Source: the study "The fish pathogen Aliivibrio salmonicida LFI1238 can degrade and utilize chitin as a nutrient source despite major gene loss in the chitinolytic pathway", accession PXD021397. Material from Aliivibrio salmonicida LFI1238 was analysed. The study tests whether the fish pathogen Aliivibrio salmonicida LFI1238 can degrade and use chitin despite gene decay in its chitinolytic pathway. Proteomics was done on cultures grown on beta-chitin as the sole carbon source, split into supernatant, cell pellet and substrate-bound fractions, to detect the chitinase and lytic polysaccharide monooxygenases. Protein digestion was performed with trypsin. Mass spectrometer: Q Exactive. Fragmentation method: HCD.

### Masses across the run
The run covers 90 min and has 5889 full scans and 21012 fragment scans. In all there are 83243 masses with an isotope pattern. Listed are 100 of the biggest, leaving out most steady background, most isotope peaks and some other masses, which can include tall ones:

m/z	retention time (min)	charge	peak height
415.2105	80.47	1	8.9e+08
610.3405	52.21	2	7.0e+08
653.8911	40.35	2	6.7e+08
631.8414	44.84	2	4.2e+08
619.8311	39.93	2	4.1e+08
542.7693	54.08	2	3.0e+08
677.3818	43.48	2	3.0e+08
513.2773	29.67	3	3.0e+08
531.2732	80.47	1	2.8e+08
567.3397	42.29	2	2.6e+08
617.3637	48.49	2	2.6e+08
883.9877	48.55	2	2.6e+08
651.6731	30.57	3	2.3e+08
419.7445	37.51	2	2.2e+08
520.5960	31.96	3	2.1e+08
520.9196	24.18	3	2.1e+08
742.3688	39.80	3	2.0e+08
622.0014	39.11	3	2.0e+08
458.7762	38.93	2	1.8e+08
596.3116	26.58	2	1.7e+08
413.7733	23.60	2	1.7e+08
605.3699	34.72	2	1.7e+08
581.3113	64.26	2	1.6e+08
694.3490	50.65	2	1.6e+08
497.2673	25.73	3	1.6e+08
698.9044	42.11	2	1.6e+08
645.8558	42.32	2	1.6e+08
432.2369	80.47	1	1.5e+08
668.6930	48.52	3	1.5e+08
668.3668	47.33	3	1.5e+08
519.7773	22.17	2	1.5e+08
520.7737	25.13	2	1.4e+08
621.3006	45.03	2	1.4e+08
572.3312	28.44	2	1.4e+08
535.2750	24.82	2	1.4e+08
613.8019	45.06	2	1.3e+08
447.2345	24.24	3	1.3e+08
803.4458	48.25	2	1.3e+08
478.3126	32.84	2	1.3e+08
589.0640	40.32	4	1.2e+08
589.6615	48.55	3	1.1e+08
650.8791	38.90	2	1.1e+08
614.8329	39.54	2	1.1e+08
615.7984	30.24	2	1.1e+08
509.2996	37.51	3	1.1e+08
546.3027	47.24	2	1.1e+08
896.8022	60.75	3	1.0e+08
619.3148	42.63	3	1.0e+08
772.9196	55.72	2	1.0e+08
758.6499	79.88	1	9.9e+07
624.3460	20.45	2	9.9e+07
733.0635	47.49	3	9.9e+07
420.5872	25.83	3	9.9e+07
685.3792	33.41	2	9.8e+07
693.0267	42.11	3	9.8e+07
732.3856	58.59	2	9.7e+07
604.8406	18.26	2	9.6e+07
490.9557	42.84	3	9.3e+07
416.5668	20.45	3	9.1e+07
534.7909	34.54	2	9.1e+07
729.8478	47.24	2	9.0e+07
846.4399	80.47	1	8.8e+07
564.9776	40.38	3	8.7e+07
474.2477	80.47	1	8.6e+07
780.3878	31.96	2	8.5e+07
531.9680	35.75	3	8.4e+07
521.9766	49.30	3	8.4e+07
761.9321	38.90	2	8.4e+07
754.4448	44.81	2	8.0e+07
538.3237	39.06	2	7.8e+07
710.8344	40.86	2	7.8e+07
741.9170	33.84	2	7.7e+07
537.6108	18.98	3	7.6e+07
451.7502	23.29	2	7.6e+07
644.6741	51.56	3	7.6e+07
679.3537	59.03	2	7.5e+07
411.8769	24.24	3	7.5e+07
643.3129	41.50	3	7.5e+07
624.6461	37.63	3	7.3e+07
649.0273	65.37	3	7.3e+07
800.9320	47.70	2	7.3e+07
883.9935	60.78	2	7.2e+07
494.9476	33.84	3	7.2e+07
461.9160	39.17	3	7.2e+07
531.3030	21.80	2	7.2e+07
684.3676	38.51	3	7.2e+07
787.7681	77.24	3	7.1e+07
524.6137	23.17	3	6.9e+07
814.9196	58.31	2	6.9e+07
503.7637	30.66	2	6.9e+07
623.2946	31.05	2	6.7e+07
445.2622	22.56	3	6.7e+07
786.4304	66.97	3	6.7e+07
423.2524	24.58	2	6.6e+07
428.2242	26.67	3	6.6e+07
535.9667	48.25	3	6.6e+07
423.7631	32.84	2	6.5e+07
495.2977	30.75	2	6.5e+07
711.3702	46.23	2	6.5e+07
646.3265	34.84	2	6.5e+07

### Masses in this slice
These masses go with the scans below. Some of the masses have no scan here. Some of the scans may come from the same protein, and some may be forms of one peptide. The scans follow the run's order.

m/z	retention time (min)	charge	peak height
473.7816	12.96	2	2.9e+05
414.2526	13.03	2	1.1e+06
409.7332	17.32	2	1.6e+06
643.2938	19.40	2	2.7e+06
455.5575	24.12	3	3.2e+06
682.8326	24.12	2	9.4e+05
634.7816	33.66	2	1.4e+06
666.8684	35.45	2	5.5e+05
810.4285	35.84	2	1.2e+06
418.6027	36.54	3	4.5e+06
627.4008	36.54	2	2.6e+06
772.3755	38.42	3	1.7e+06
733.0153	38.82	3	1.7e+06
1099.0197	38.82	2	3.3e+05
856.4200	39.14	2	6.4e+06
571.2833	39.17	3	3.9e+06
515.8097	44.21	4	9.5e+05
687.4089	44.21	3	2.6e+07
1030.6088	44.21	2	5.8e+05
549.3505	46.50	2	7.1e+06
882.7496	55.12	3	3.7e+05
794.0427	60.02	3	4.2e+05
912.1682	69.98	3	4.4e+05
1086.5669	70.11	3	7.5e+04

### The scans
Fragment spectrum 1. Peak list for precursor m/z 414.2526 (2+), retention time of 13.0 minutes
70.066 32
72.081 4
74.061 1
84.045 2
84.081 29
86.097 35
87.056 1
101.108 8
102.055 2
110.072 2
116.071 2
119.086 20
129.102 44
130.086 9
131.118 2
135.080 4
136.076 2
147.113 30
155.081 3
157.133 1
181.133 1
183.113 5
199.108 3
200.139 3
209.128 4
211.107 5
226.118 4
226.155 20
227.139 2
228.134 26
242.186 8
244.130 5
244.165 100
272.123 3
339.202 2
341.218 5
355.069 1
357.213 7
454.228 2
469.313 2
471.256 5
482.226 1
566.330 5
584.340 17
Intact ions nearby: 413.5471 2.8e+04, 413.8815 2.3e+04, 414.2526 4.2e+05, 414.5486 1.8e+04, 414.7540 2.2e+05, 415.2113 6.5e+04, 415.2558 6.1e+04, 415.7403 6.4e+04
Annotation: y1+ at 147.113, y2+ at 244.165, b2+ at 228.134, b3+ at 341.218, b4+ at 469.313, b5+ at 584.340, y1-H2O+ at 129.102, y1-NH3+ at 130.086, y2-NH3+ at 227.139, b2-NH3+ at 211.107, b4-H2O++ at 226.155, b5-H2O+ at 566.330, a2+ at 200.139, LK internal at 242.186, KD internal at 244.130, LKD internal at 357.213, NLKD internal at 471.256, imm. P at 70.066, imm. K-NH3 at 84.081, imm. L/I at 86.097, imm. N at 87.056, imm. K at 101.108
Best match: LNLKDPK
Reliability: very strong
Other possibilities: -

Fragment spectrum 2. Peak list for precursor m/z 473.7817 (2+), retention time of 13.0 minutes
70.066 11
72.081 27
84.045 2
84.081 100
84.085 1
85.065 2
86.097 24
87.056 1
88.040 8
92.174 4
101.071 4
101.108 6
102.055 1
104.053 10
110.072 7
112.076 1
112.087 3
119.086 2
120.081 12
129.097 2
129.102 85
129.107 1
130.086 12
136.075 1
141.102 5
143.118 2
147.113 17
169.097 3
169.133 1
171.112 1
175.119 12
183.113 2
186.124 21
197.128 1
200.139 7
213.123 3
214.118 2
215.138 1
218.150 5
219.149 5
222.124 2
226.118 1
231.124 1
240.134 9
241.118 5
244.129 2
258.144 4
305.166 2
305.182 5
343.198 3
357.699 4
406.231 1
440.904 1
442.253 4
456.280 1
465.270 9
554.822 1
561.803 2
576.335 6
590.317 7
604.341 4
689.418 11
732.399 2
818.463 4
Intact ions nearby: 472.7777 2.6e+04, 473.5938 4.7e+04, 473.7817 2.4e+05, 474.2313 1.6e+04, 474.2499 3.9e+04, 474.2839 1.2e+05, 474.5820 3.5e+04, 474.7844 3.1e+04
Annotation: y1+ at 147.113, y2+ at 218.150, y3+ at 305.182, y4+ at 406.231, y6+ at 576.335, y7+ at 689.418, y8+ at 818.463, b2+ at 258.144, y1-H2O+ at 129.102, y1-NH3+ at 130.086, y2-H2O+ at 200.139, b2-H2O+ at 240.134, b2-NH3+ at 241.118, a1+ at 101.108, precursor-NH3++ at 465.270, imm. E-H2O at 84.045, imm. K-NH3 at 84.081, imm. L/I at 86.097, imm. E at 102.055
Best match: KELGLTSAK
Reliability: very strong
Other possibilities: -

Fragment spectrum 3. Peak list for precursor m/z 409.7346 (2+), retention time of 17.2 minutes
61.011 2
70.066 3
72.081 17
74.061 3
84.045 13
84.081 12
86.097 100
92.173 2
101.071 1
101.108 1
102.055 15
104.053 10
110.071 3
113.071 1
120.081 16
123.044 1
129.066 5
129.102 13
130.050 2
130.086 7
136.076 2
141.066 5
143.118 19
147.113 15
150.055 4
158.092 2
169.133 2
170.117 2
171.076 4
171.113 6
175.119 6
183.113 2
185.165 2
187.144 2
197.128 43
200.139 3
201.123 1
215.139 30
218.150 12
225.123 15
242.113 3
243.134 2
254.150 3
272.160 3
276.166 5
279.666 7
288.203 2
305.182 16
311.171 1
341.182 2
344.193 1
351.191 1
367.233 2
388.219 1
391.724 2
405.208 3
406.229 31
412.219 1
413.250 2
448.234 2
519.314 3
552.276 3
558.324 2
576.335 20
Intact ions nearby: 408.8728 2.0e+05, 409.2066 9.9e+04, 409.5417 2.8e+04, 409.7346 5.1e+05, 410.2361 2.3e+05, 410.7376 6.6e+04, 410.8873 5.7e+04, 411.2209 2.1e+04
Compared with scan 2, the neutral mass is about 128.09 Da lighter. Shared peaks include that scan's y1+, y2+, y3+, y4+ and y6+.
Annotation: y1+ at 147.113, y2+ at 218.150, y3+ at 305.182, y4+ at 406.229, y5+ at 519.314, y6+ at 576.335, b2+ at 243.134, y1-H2O+ at 129.102, y1-NH3+ at 130.086, y2-H2O+ at 200.139, y2-NH3+ at 201.123, y4-H2O+ at 388.219, y6-H2O+ at 558.324, y6-H2O++ at 279.666, b2-H2O+ at 225.123, a1+ at 102.055, a2+ at 215.139, a3+ at 272.160, LG-CO internal at 143.118, LG internal at 171.113, imm. T at 74.061, imm. E-H2O at 84.045, imm. K-NH3 at 84.081, imm. L/I at 86.097, imm. K at 101.108
Best match: ELGLTSAK
Reliability: very strong
Other possibilities: -

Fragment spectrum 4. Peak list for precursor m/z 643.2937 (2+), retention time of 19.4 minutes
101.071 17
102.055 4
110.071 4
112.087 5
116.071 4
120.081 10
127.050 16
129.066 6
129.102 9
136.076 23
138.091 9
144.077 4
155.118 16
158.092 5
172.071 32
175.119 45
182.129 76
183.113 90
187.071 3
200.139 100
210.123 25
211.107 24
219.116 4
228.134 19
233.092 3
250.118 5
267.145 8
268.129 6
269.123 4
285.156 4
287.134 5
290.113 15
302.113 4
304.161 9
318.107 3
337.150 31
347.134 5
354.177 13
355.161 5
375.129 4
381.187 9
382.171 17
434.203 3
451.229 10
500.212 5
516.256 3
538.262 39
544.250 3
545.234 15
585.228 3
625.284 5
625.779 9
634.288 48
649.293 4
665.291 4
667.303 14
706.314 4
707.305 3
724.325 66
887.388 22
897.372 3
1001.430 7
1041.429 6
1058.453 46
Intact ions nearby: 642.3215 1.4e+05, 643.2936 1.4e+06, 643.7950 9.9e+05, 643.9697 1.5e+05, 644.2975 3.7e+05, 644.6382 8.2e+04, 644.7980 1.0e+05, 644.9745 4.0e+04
Annotation: y1+ at 175.119, y2+ at 304.161, y3+ at 451.229, y4+ at 538.262, y5+ at 667.303, y6+ at 724.325, y7+ at 887.388, y8+ at 1001.430, y9+ at 1058.453, b2+ at 228.134, b3+ at 285.156, y1-NH3+ at 158.092, y2-NH3+ at 287.134, y3-NH3+ at 434.203, y5-H2O+ at 649.293, y6-H2O+ at 706.314, y6-NH3+ at 707.305, y9-NH3+ at 1041.429, b2-H2O+ at 210.123, b2-NH3+ at 211.107, b3-H2O+ at 267.145, b3-NH3+ at 268.129, b4-H2O+ at 381.187, b4-NH3+ at 382.171, b5-H2O+ at 544.250, b5-NH3+ at 545.234, a1+ at 101.071, a2+ at 200.139, precursor-H2O++ at 634.288, GN-CO internal at 144.077, GN internal at 172.071, GE internal at 187.071, imm. E at 102.055, imm. R-NH3 at 112.087, imm. F at 120.081, imm. Y at 136.076
Best match: QVGNYGESFER
Reliability: very strong
Other possibilities: -

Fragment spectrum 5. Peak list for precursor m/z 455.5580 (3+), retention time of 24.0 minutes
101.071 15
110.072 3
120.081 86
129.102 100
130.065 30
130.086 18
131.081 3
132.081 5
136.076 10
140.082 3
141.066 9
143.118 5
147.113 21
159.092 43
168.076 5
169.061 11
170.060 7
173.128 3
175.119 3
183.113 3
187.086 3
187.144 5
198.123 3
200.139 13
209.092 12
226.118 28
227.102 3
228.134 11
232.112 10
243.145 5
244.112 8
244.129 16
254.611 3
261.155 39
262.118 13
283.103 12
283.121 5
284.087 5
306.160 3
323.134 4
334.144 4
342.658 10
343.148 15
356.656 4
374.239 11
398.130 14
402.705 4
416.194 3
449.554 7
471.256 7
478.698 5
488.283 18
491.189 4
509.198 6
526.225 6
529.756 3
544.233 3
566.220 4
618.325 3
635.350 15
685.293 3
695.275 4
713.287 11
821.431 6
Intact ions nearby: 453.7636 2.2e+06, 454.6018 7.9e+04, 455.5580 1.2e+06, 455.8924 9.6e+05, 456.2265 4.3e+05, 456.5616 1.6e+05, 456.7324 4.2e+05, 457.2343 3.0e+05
Annotation: y1+ at 147.113, y2+ at 261.155, y2++ at 131.081, y3+ at 374.239, y4+ at 488.283, y5+ at 635.350, y6+ at 821.431, b5+ at 544.233, y1-H2O+ at 129.102, y1-NH3+ at 130.086, y2-H2O+ at 243.145, y2-NH3+ at 244.129, y4-NH3+ at 471.256, y5-NH3+ at 618.325, y6-NH3++ at 402.705, b2-H2O+ at 168.076, b2-NH3+ at 169.061, b3-H2O+ at 283.103, b3-NH3+ at 284.087, b4-H2O+ at 398.130, b5-H2O+ at 526.225, b6-NH3+ at 713.287, b6-H2O++ at 356.656, a1+ at 101.071, precursor-H2O+++ at 449.554, NI-CO internal at 200.139, NI internal at 228.134, FN internal at 262.118, imm. F at 120.081, imm. W at 159.092
Best match: QGDDKWFNINK
Reliability: very strong
Other possibilities: -

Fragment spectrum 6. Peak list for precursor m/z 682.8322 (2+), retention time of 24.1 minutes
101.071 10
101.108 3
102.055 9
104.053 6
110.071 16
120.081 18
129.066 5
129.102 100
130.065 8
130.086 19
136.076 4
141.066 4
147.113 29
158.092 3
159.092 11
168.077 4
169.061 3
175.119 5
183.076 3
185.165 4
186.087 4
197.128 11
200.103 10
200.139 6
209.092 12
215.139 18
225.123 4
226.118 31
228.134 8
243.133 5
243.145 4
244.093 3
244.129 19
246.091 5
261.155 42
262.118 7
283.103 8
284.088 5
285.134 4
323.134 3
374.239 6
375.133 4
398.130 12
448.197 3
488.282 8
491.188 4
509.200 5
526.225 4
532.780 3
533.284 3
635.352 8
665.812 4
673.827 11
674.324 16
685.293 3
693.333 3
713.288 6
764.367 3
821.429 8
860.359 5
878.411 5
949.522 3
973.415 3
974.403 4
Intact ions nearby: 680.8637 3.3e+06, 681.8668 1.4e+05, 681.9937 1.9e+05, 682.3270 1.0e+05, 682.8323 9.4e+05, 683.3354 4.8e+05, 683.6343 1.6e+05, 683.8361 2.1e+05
Same neutral mass as scan 5, in a different charge state and at about the same time. Shared peaks include that scan's y1+, y2+, y3+, y4+, y5+ and y6+.
Annotation: y1+ at 147.113, y2+ at 261.155, y3+ at 374.239, y4+ at 488.282, y5+ at 635.352, y6+ at 821.429, y7+ at 949.522, y8++ at 532.780, b2+ at 186.087, y1-H2O+ at 129.102, y1-NH3+ at 130.086, y2-H2O+ at 243.145, y2-NH3+ at 244.129, b2-H2O+ at 168.077, b2-NH3+ at 169.061, b3-H2O+ at 283.103, b3-NH3+ at 284.088, b4-H2O+ at 398.130, b5-H2O+ at 526.225, b6-NH3+ at 713.288, b7-NH3+ at 860.359, b8-H2O+ at 973.415, b8-NH3+ at 974.403, a1+ at 101.071, a2+ at 158.092, precursor-H2O++ at 673.827, precursor-NH3++ at 674.324, NI-CO internal at 200.139, NI internal at 228.134, FN internal at 262.118, WFN internal at 448.197, imm. K at 101.108, imm. F at 120.081, imm. W at 159.092, y8++ M+1 at 533.284
Best match: QGDDKWFNINK
Reliability: very strong
Other possibilities: -

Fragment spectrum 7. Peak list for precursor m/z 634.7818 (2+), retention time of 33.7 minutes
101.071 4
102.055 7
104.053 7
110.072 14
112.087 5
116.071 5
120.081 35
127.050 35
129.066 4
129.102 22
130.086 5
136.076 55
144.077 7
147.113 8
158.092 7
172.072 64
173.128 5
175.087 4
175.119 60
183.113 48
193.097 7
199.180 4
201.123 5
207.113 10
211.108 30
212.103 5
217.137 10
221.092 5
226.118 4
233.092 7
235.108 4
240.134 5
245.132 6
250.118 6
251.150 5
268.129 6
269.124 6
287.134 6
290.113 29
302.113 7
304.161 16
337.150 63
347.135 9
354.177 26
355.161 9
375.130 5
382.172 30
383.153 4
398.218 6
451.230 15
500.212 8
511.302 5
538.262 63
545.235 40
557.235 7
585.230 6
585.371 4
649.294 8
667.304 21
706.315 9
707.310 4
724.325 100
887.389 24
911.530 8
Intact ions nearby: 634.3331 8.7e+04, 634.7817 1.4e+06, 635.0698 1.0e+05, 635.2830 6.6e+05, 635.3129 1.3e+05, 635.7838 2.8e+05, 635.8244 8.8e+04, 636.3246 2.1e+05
Relative to scan 4, this peptide measures about 17.02 Da lighter. The peaks in common include that scan's y1+, y2+, y3+, y4+, y5+, y6+ and y7+. Shifted by that mass: scan 4's b2+ to 211.108, b3+ to 268.129.
Annotation: y1+ at 175.119, y2+ at 304.161, y3+ at 451.230, y4+ at 538.262, y5+ at 667.304, y6+ at 724.325, y7+ at 887.389, b2+ at 211.108, b3+ at 268.129, b4+ at 382.172, b5+ at 545.235, y1-NH3+ at 158.092, y2-NH3+ at 287.134, y5-H2O+ at 649.294, y6-H2O+ at 706.315, b2-H2O+ at 193.097, b3-H2O+ at 250.118, b6-NH3+ at 585.230, a2+ at 183.113, a3+ at 240.134, a4+ at 354.177, GN-CO internal at 144.077, GN internal at 172.072, SF-CO internal at 207.113, YG internal at 221.092, SF internal at 235.108, imm. Q at 101.071, imm. E at 102.055, imm. R-NH3 at 112.087, imm. F at 120.081, imm. Y at 136.076
Best match: (pyro)-QVGNYGESFER
Reliability: very strong
Other possibilities: -

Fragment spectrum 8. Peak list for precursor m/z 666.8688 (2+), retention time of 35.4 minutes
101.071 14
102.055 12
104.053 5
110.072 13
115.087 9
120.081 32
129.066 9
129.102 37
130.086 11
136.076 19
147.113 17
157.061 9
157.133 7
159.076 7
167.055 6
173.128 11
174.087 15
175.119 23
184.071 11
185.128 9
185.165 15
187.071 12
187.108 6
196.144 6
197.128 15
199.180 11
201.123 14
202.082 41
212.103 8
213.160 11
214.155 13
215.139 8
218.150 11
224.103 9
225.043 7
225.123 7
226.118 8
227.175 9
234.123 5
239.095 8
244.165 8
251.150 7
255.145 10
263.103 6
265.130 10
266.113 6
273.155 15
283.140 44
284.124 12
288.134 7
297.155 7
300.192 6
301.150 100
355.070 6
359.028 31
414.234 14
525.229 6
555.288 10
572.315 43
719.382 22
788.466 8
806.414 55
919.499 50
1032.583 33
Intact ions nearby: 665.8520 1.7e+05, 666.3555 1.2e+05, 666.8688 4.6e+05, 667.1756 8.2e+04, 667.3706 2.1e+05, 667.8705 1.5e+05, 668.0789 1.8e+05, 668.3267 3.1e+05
Annotation: y1+ at 175.119, y5+ at 572.315, y6+ at 719.382, y7+ at 806.414, y8+ at 919.499, y9+ at 1032.583, b2+ at 202.082, b3+ at 301.150, b4+ at 414.234, y5-NH3+ at 555.288, b2-H2O+ at 184.071, b3-H2O+ at 283.140, b3-NH3+ at 284.124, a2+ at 174.087, a3+ at 273.155, LS-CO internal at 173.128, VI-CO internal at 185.165, SV internal at 187.108, IL-CO internal at 199.180, LS internal at 201.123, VI internal at 213.160, PQ internal at 226.118, IL internal at 227.175, PQA internal at 297.155, SVI internal at 300.192, imm. Q at 101.071, imm. F at 120.081
Best match: NSVILSFPQATR
Reliability: very strong
Other possibilities: -

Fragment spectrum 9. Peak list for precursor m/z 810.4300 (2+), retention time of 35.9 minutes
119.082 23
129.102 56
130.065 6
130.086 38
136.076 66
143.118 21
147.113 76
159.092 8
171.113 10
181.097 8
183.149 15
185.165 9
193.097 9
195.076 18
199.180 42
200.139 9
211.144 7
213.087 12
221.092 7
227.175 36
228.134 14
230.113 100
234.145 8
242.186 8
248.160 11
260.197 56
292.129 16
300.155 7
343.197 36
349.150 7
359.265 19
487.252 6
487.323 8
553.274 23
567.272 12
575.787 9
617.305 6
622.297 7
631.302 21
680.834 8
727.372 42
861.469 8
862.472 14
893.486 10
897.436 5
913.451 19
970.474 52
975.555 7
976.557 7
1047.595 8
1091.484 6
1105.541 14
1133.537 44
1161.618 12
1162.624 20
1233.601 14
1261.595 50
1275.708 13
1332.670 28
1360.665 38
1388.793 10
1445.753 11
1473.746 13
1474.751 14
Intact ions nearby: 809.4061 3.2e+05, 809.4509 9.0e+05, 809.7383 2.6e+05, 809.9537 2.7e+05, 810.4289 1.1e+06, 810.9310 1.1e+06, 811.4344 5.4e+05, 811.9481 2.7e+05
Annotation: y1+ at 147.113, y2+ at 260.197, y3+ at 359.265, y4+ at 487.323, y7+ at 893.486, b2+ at 171.113, b3+ at 228.134, b7+ at 727.372, b8+ at 913.451, b9+ at 970.474, b10+ at 1133.537, b10++ at 567.272, b11+ at 1261.595, b11++ at 631.302, b12+ at 1360.665, b12++ at 680.834, b13+ at 1473.746, y1-H2O+ at 129.102, y1-NH3+ at 130.086, y2-H2O+ at 242.186, y9-H2O++ at 553.274, b11-H2O++ at 622.297, a2+ at 143.118, a3+ at 200.139, a10+ at 1105.541, a11+ at 1233.601, a12+ at 1332.670, a13+ at 1445.753, GY-CO internal at 193.097, GY internal at 221.092, YQ internal at 292.129, GYQ internal at 349.150, imm. Y at 136.076, imm. W at 159.092, b13+ M+1 at 1474.751
Best match: GLGIRDDWGYQVIK
Reliability: very strong
Other possibilities: -

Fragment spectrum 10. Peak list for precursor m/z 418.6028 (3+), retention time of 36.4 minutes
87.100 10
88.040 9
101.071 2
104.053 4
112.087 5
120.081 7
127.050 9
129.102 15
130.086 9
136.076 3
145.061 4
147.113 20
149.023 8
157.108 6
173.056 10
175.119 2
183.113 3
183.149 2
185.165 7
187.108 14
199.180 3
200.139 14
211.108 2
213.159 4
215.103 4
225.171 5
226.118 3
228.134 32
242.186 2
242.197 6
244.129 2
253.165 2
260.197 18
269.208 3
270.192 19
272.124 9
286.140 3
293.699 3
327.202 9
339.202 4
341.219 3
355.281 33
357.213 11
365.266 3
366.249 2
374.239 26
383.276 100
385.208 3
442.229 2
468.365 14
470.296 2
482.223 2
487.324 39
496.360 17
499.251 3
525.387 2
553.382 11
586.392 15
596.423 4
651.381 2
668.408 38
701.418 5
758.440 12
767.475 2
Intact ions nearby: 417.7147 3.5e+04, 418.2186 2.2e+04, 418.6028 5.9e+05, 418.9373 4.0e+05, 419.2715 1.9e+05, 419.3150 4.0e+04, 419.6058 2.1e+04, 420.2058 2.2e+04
Annotation: y1+ at 147.113, y2+ at 260.197, y3+ at 374.239, y4+ at 487.324, y5+ at 586.392, y5++ at 293.699, y6+ at 701.418, y7+ at 758.440, b2+ at 270.192, b3+ at 383.276, b4+ at 496.360, b5+ at 553.382, b6+ at 668.408, b7+ at 767.475, y1-H2O+ at 129.102, y1-NH3+ at 130.086, y2-H2O+ at 242.186, y3-NH3+ at 357.213, y4-NH3+ at 470.296, b2-NH3+ at 253.165, b3-H2O+ at 365.266, b3-NH3+ at 366.249, b6-NH3+ at 651.381, a2+ at 242.197, a3+ at 355.281, a4+ at 468.365, a5+ at 525.387, GD-CO internal at 145.061, GD internal at 173.056, VI-CO internal at 185.165, DV-CO internal at 187.108, IN-CO internal at 200.139, VI internal at 213.159, DV internal at 215.103, IN internal at 228.134, GDV internal at 272.124, IGD internal at 286.140, VIN internal at 327.202, INI internal at 341.219, IGDV internal at 385.208, DVIN internal at 442.229, imm. D at 88.040, imm. R-NH3 at 112.087
Best match: RLLIGDVINIK
Reliability: very strong
Other possibilities: -

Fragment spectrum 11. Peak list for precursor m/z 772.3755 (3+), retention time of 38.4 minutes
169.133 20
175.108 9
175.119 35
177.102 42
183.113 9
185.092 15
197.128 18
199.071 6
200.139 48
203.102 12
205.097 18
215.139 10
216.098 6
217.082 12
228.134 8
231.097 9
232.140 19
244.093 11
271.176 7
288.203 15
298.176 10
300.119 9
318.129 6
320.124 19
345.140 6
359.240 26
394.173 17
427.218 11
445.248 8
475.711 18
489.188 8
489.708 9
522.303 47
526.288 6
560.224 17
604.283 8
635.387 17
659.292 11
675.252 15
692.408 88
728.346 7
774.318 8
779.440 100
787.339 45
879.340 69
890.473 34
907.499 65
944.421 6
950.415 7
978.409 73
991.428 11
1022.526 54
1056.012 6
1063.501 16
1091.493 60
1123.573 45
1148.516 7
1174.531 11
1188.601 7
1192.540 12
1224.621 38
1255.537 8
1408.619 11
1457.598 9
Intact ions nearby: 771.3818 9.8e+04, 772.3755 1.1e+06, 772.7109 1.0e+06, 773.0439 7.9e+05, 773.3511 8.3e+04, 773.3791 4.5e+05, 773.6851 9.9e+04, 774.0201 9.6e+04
Annotation: y1+ at 175.119, y2+ at 288.203, y3+ at 359.240, y4+ at 522.303, y5+ at 635.387, y6+ at 692.408, y7+ at 779.440, y8+ at 907.499, y9+ at 1022.526, y10+ at 1123.573, y11+ at 1224.621, y19++ at 1056.012, b2+ at 205.097, b3+ at 320.124, b6+ at 604.283, b8+ at 879.340, b9+ at 978.409, b9++ at 489.708, b10+ at 1091.493, b11+ at 1192.540, b13+ at 1408.619, y2-NH3+ at 271.176, y8-NH3+ at 890.473, y8-H2O++ at 445.248, b11-H2O+ at 1174.531, a2+ at 177.102, a9+ at 950.415, a10+ at 1063.501, TT-CO internal at 175.108, TT-H2O internal at 185.092, LT-H2O internal at 197.128, TD-H2O internal at 199.071, TT internal at 203.102, LT internal at 215.139, QS internal at 216.098, TD internal at 217.082, DQ internal at 244.093, TTD-H2O internal at 300.119, TTD internal at 318.129, TDQ internal at 345.140, GRC(cam)D internal at 489.188
Best match: GFDAGRC(cam)DVLTTDQSGLYALR
Reliability: very strong
Other possibilities: -

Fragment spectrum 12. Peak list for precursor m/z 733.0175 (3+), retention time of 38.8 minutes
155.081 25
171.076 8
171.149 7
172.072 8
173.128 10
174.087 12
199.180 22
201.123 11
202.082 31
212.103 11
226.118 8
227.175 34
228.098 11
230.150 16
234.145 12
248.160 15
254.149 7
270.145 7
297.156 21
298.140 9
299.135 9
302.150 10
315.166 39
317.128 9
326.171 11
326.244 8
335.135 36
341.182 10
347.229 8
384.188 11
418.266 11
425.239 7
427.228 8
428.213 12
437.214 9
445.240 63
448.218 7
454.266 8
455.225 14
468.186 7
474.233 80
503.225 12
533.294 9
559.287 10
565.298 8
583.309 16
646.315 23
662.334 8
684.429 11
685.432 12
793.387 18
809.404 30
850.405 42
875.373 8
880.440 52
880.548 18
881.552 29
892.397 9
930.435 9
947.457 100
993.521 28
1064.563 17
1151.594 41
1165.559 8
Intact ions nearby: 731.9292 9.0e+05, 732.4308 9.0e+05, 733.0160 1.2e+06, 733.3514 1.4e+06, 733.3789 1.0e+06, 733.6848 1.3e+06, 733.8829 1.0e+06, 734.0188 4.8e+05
Annotation: y2+ at 234.145, y4+ at 445.240, y5+ at 559.287, y6+ at 646.315, y7+ at 793.387, y8+ at 850.405, y9+ at 947.457, y9++ at 474.233, b2+ at 172.072, b3+ at 335.135, b4+ at 448.218, b8+ at 892.397, y4-H2O+ at 427.228, y4-NH3+ at 428.213, y9-NH3+ at 930.435, b3-H2O+ at 317.128, b8-NH3+ at 875.373, SNP internal at 299.135, PGF internal at 302.150, PGFSN internal at 503.225
Best match: NGYLQC(cam)GVSTGLPGFSNPNSK
Reliability: very strong
Other possibilities: -

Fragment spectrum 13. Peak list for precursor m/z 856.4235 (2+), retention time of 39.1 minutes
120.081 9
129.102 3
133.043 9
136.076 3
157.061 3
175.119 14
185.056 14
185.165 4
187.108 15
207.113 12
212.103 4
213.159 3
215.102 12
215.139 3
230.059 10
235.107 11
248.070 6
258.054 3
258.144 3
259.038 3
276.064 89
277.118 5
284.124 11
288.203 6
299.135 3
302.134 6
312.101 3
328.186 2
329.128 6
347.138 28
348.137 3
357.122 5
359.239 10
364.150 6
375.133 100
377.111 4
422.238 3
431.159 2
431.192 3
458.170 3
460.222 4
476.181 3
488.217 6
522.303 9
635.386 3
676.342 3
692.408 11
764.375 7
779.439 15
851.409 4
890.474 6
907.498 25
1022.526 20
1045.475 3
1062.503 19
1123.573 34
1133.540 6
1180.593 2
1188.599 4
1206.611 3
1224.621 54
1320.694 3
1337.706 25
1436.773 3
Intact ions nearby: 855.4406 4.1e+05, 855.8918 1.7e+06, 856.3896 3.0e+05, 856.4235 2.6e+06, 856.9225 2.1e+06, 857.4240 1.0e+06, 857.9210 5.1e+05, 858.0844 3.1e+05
Compared with scan 11, this peptide measures about 603.27 Da lighter. Shared peaks include that scan's y4+, y5+, y6+, y7+, y8+, y9+, y10+ and y11+. Shifted by that mass: scan 11's b8+ to 276.064 (b2+ here), b9+ to 375.133 (b3+ here), b10+ to 488.217 (b4+ here).
Annotation: y1+ at 175.119, y2+ at 288.203, y3+ at 359.239, y4+ at 522.303, y5+ at 635.386, y6+ at 692.408, y7+ at 779.439, y8+ at 907.498, y9+ at 1022.526, y10+ at 1123.573, y11+ at 1224.621, y12+ at 1337.706, y13+ at 1436.773, b2+ at 276.064, b3+ at 375.133, b4+ at 488.217, y8-NH3+ at 890.474, y11-H2O+ at 1206.611, b2-H2O+ at 258.054, b3-H2O+ at 357.122, a1+ at 133.043, a2+ at 248.070, a3+ at 347.138, a4+ at 460.222, VL-CO internal at 185.165, YA-CO internal at 207.113, VL internal at 213.159, LT internal at 215.139, YA internal at 235.107, SGL internal at 258.144, DVL internal at 328.186, imm. Y at 136.076
Best match: C(cam)DVLTTDQSGLYALR
Reliability: very strong
Other possibilities: -
Probable co-eluting peptide: DVSFEAPNSPNMFQK, charge 2, m/z 855.89; its peaks: b2+ at 215.102, b3+ at 302.134, y3+ at 422.238, y6+ at 764.375, y7+ at 851.409, y9+ at 1062.503, y10+ at 1133.540

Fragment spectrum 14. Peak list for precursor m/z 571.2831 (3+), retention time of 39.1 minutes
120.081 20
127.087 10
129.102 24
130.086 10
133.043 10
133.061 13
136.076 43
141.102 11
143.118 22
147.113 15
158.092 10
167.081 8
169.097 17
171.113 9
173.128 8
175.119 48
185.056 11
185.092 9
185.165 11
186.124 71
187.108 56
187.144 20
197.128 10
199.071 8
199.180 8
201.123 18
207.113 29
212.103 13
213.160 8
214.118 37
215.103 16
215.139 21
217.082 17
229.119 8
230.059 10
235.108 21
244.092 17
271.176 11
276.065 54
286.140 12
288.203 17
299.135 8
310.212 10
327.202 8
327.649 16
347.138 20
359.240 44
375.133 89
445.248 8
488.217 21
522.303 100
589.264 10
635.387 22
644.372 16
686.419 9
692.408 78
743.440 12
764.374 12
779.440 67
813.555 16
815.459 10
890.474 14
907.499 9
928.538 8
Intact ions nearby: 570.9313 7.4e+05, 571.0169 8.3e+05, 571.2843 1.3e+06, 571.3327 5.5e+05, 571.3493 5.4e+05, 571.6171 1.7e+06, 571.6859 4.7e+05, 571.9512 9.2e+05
Same neutral mass as scan 13, at another charge and at about the same time. The peaks in common include scan 13's y1+, y2+, y3+, y4+, y5+, y6+, y7+ and y8+.
Annotation: y1+ at 175.119, y2+ at 288.203, y3+ at 359.240, y4+ at 522.303, y5+ at 635.387, y6+ at 692.408, y7+ at 779.440, y8+ at 907.499, b2+ at 276.065, b3+ at 375.133, b4+ at 488.217, b5+ at 589.264, y1-NH3+ at 158.092, y2-NH3+ at 271.176, y8-NH3+ at 890.474, y8-H2O++ at 445.248, a1+ at 133.043, a3+ at 347.138, GL-CO internal at 143.118, GL internal at 171.113, VL-CO internal at 185.165, DV-CO internal at 187.108, LT-CO internal at 187.144, LT-H2O internal at 197.128, TD-H2O internal at 199.071, YA-CO internal at 207.113, VL internal at 213.160, DV internal at 215.103, LT internal at 215.139, TD internal at 217.082, YA internal at 235.108, DQ internal at 244.092, imm. Y at 136.076
Best match: C(cam)DVLTTDQSGLYALR
Reliability: very strong
Other possibilities: -

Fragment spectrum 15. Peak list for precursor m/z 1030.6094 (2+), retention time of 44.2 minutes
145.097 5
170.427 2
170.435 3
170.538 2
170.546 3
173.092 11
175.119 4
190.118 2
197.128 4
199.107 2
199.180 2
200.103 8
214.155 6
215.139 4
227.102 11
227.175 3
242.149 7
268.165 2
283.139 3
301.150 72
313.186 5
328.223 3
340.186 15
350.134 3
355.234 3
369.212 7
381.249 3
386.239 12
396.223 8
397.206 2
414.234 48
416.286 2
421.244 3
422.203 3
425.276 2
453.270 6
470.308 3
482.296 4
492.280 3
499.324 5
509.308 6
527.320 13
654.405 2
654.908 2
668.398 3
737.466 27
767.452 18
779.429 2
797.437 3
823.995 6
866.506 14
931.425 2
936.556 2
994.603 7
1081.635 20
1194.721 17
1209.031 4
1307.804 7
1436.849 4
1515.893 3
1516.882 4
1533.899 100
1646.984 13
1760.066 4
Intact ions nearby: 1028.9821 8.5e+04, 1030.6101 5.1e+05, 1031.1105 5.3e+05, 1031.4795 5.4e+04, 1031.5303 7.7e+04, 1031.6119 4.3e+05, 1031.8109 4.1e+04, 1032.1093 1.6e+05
Annotation: y1+ at 175.119, y4+ at 470.308, y7+ at 737.466, y9+ at 994.603, y10+ at 1081.635, y12+ at 1307.804, y12++ at 654.405, y13+ at 1436.849, y15+ at 1646.984, y15++ at 823.995, y16+ at 1760.066, b2+ at 173.092, b3+ at 301.150, b4+ at 414.234, b5+ at 527.320, b14+ at 1533.899, b14++ at 767.452, b3-H2O+ at 283.139, b4-H2O+ at 396.223, b4-NH3+ at 397.206, b5-H2O+ at 509.308, a2+ at 145.097, a4+ at 386.239, a5+ at 499.324, PV internal at 197.128, PE-CO internal at 199.107, IL-CO internal at 199.180, AQ internal at 200.103, QI-CO internal at 214.155, PE internal at 227.102, IL internal at 227.175, QI internal at 242.149, PLG internal at 268.165, AQI internal at 313.186, LPE internal at 340.186, QIL internal at 355.234, ILPE internal at 453.270, PEIISK internal at 668.398, y12++ M+1 at 654.908
Best match: TAQILPEIISKEPLGPVVR
Reliability: very strong
Other possibilities: -

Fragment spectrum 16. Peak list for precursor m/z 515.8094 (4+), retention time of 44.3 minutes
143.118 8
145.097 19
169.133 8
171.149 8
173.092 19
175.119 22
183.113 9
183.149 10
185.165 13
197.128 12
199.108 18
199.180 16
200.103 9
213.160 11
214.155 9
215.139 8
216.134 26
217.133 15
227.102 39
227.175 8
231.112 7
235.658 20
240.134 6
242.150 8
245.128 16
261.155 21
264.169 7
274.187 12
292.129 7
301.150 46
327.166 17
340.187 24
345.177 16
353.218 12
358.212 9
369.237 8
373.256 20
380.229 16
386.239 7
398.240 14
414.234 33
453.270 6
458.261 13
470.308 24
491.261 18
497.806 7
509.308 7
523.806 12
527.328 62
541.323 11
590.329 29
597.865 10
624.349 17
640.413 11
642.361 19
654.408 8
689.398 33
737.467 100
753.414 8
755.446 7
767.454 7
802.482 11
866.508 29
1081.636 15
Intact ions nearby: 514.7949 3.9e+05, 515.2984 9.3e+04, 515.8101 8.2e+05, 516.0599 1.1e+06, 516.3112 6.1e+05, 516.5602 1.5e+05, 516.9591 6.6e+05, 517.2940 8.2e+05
Same neutral mass as scan 15, at another charge and at about the same time. The peaks in common include that scan's b3+, b4+, b14++, y1+, y4+, y7+, y10+ and y12++.
Annotation: y1+ at 175.119, y2+ at 274.187, y3+ at 373.256, y4+ at 470.308, y4++ at 235.658, y5++ at 264.169, y6+ at 640.413, y7+ at 737.467, y7++ at 369.237, y9++ at 497.806, y10+ at 1081.636, y10++ at 541.323, y12++ at 654.408, b2+ at 173.092, b3+ at 301.150, b4+ at 414.234, b7+ at 753.414, b14++ at 767.454, b5-H2O+ at 509.308, a2+ at 145.097, a4+ at 386.239, PV-CO internal at 169.133, PV internal at 197.128, PE-CO internal at 199.108, IL-CO internal at 199.180, AQ internal at 200.103, QI-CO internal at 214.155, SK internal at 216.134, PE internal at 227.102, IL internal at 227.175, QI internal at 242.150, SKE-H2O internal at 327.166, LPE internal at 340.187, SKE internal at 345.177, GPVV internal at 353.218, ILPE internal at 453.270, ISKE internal at 458.261
Best match: TAQILPEIISKEPLGPVVR
Reliability: very strong
Other possibilities: -

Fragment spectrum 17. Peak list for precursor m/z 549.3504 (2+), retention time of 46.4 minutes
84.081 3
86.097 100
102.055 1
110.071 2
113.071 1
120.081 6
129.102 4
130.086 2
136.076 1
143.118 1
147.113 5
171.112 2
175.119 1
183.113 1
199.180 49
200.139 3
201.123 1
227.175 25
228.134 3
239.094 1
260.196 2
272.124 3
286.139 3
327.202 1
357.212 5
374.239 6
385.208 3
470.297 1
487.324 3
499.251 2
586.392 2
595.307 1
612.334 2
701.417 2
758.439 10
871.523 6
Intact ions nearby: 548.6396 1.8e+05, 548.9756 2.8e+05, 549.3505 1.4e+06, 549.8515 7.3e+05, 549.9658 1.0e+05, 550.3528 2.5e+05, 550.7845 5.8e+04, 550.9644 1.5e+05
Against scan 10, this peptide measures about 156.10 Da lighter. Recurring here: that scan's y1+, y2+, y3+, y4+, y5+, y6+ and y7+. Shifted by that mass: that scan's b3+ to 227.175 (b2+ here).
Annotation: y1+ at 147.113, y2+ at 260.196, y3+ at 374.239, y4+ at 487.324, y5+ at 586.392, y6+ at 701.417, y7+ at 758.439, y8+ at 871.523, b2+ at 227.175, y1-H2O+ at 129.102, y1-NH3+ at 130.086, y3-NH3+ at 357.212, y4-NH3+ at 470.297, a2+ at 199.180, IG-CO internal at 143.118, IG internal at 171.112, IN-CO internal at 200.139, IN internal at 228.134, GDV internal at 272.124, IGD internal at 286.139, VIN internal at 327.202, IGDV internal at 385.208, imm. K-NH3 at 84.081, imm. L/I at 86.097
Best match: LLIGDVINIK
Reliability: very strong
Other possibilities: -

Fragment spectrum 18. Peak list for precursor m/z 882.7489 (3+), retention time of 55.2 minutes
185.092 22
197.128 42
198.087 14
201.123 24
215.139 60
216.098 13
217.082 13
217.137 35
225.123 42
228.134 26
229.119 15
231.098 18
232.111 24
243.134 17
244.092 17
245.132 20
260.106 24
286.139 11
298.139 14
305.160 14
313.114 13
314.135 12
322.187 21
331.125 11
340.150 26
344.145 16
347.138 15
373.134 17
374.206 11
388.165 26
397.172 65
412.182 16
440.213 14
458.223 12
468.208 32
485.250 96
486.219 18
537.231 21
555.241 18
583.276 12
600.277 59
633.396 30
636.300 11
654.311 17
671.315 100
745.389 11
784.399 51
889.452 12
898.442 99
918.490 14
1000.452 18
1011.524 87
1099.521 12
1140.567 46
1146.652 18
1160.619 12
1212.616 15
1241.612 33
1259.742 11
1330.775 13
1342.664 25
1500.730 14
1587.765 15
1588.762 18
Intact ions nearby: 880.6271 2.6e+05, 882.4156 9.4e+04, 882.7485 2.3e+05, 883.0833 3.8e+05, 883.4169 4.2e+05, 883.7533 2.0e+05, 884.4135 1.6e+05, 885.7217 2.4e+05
Annotation: y2+ at 322.187, y3+ at 485.250, y4+ at 600.277, y5+ at 671.315, y6+ at 784.399, y7+ at 898.442, y8+ at 1011.524, y9+ at 1140.567, y10+ at 1241.612, y11+ at 1342.664, y13+ at 1500.730, y14+ at 1587.765, b2+ at 243.134, b5+ at 486.219, y2-NH3+ at 305.160, b2-H2O+ at 225.123, b3-H2O+ at 340.150, b4-H2O+ at 397.172, b5-H2O+ at 468.208, b6-H2O+ at 555.241, b7-H2O+ at 654.311, a2+ at 215.139, a5+ at 458.223, QS-H2O internal at 198.087, LD-CO internal at 201.123, QS internal at 216.098, VQ internal at 228.134, LD internal at 229.119, TE internal at 231.098, VC(cam)-CO internal at 232.111, DGA internal at 244.092, VC(cam) internal at 260.106, LDG internal at 286.139, DGAS internal at 331.125, SVC(cam) internal at 347.138, C(cam)VQ internal at 388.165, y14+ M+1 at 1588.762
Best match: ELDGASVC(cam)VQSGTTTELNLADYFR
Reliability: very strong
Other possibilities: -

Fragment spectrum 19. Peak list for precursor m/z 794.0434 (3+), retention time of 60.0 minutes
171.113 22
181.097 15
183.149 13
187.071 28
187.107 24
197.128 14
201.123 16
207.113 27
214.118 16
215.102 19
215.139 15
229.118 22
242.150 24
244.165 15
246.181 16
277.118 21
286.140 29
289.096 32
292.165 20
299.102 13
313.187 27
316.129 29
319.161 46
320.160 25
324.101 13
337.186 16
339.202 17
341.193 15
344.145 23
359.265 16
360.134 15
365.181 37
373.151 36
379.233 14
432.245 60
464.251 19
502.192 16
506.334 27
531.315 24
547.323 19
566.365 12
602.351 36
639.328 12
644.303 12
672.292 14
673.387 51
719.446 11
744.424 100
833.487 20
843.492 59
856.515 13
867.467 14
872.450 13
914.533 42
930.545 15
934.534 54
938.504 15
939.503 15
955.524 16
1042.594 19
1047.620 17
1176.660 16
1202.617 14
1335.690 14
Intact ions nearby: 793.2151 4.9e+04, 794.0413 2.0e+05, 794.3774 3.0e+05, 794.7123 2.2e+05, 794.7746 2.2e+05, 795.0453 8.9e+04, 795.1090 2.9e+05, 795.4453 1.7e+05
Annotation: y3+ at 319.161, y4+ at 432.245, y5+ at 531.315, y6+ at 602.351, y7+ at 673.387, y8+ at 744.424, y9+ at 843.492, y10+ at 914.533, y11+ at 1042.594, y12+ at 1202.617, b2+ at 187.071, b3+ at 373.151, b4+ at 502.192, b6+ at 672.292, a6+ at 644.303, AAA internal at 214.118, AVA internal at 242.150, GID internal at 286.140, AVAA internal at 313.187, DVE internal at 344.145, C(cam)QA internal at 360.134
Best match: GEWEGIDVEYC(cam)QAVAAAVLGDK
Reliability: very strong
Other possibilities: -

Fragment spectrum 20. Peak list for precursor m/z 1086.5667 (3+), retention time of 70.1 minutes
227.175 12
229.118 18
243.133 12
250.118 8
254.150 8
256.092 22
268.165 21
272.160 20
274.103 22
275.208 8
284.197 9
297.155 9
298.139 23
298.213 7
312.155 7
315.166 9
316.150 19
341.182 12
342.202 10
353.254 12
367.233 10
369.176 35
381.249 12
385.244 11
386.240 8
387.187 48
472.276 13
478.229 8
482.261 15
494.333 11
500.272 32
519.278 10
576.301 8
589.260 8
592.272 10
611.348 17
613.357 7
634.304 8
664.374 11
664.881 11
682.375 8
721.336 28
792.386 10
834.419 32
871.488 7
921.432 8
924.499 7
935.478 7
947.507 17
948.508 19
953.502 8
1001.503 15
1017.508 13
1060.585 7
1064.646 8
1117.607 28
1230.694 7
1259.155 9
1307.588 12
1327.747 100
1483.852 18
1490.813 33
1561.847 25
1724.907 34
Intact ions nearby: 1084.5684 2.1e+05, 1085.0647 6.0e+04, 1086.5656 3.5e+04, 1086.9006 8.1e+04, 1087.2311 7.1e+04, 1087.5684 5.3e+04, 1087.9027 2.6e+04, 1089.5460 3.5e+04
Annotation: y2+ at 275.208, y4+ at 519.278, y5+ at 634.304, y6+ at 721.336, y7+ at 834.419, y8+ at 947.507, y9+ at 1060.585, y10+ at 1117.607, y11+ at 1230.694, y12+ at 1327.747, y12++ at 664.374, y13+ at 1490.813, y14+ at 1561.847, y15+ at 1724.907, b2+ at 229.118, b3+ at 316.150, b4+ at 387.187, b5+ at 500.272, b6+ at 613.357, y3-H2O+ at 386.240, b3-H2O+ at 298.139, b4-H2O+ at 369.176, b5-H2O+ at 482.261, b9-H2O+ at 924.499, a5+ at 472.276, LL internal at 227.175, LE internal at 243.133, SAL-H2O internal at 254.150, DSA-H2O internal at 256.092, PLG internal at 268.165, SAL internal at 272.160, DSA internal at 274.103, LGL internal at 284.197, SLN-H2O internal at 297.155, ALL internal at 298.213, SLN internal at 315.166, PLGL internal at 381.249, SALL internal at 385.244, SLNY internal at 478.229, PLGLI internal at 494.333, y12++ M+1 at 664.881, y8+ M+1 at 948.508
Best match: LDSALLESLNYSNIYAYPLGLILSDDEKK
Reliability: very strong
Other possibilities: -

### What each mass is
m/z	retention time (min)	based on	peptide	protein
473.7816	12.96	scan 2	KELGLTSAK	aapJ
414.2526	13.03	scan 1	LNLKDPK	aapJ
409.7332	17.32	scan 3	ELGLTSAK	aapJ
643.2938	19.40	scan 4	QVGNYGESFER	aapJ
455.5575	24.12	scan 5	QGDDKWFNINK	aapJ
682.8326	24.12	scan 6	QGDDKWFNINK	aapJ
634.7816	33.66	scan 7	(pyro)-QVGNYGESFER	aapJ
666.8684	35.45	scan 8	NSVILSFPQATR	Exported protein (B6EPH8)
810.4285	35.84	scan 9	GLGIRDDWGYQVIK	aapJ
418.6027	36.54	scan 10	RLLIGDVINIK	Cell wall lytic enzyme (B6EMC4)
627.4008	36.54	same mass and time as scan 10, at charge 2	RLLIGDVINIK	Cell wall lytic enzyme (B6EMC4)
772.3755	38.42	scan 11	GFDAGRC(cam)DVLTTDQSGLYALR	aapJ
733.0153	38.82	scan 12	NGYLQC(cam)GVSTGLPGFSNPNSK	aapJ
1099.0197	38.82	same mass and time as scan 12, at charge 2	NGYLQC(cam)GVSTGLPGFSNPNSK	aapJ
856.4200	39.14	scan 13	C(cam)DVLTTDQSGLYALR	aapJ
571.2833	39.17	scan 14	C(cam)DVLTTDQSGLYALR	aapJ
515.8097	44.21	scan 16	TAQILPEIISKEPLGPVVR	aapJ
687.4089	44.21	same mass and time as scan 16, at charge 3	TAQILPEIISKEPLGPVVR	aapJ
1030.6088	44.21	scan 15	TAQILPEIISKEPLGPVVR	aapJ
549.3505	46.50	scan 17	LLIGDVINIK	Cell wall lytic enzyme (B6EMC4)
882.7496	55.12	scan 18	ELDGASVC(cam)VQSGTTTELNLADYFR	aapJ
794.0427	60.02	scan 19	GEWEGIDVEYC(cam)QAVAAAVLGDK	aapJ
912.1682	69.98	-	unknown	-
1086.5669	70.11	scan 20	LDSALLESLNYSNIYAYPLGLILSDDEKK	Exported protein (B6EPH8)

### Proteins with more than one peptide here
- Scans 1, 2, 3, 4, 5, 6, 7, 9, 11, 12, 13, 14, 15, 16, 18 and 19: 12 peptides of General L-amino acid-binding periplasmic protein (aapJ, B6EHS9). These scans cover residues 36-78, 136-168, 188-245 and 288-312 of its 342 residues.
- Scans 8 and 20: 2 peptides of Exported protein (VSAL_I0273, B6EPH8). These scans cover residues 32-72 of its 254 residues.
- Scans 10 and 17: 2 peptides of Cell wall lytic enzyme (VSAL_I1622, B6EMC4). These scans cover residues 126-136 of its 136 residues.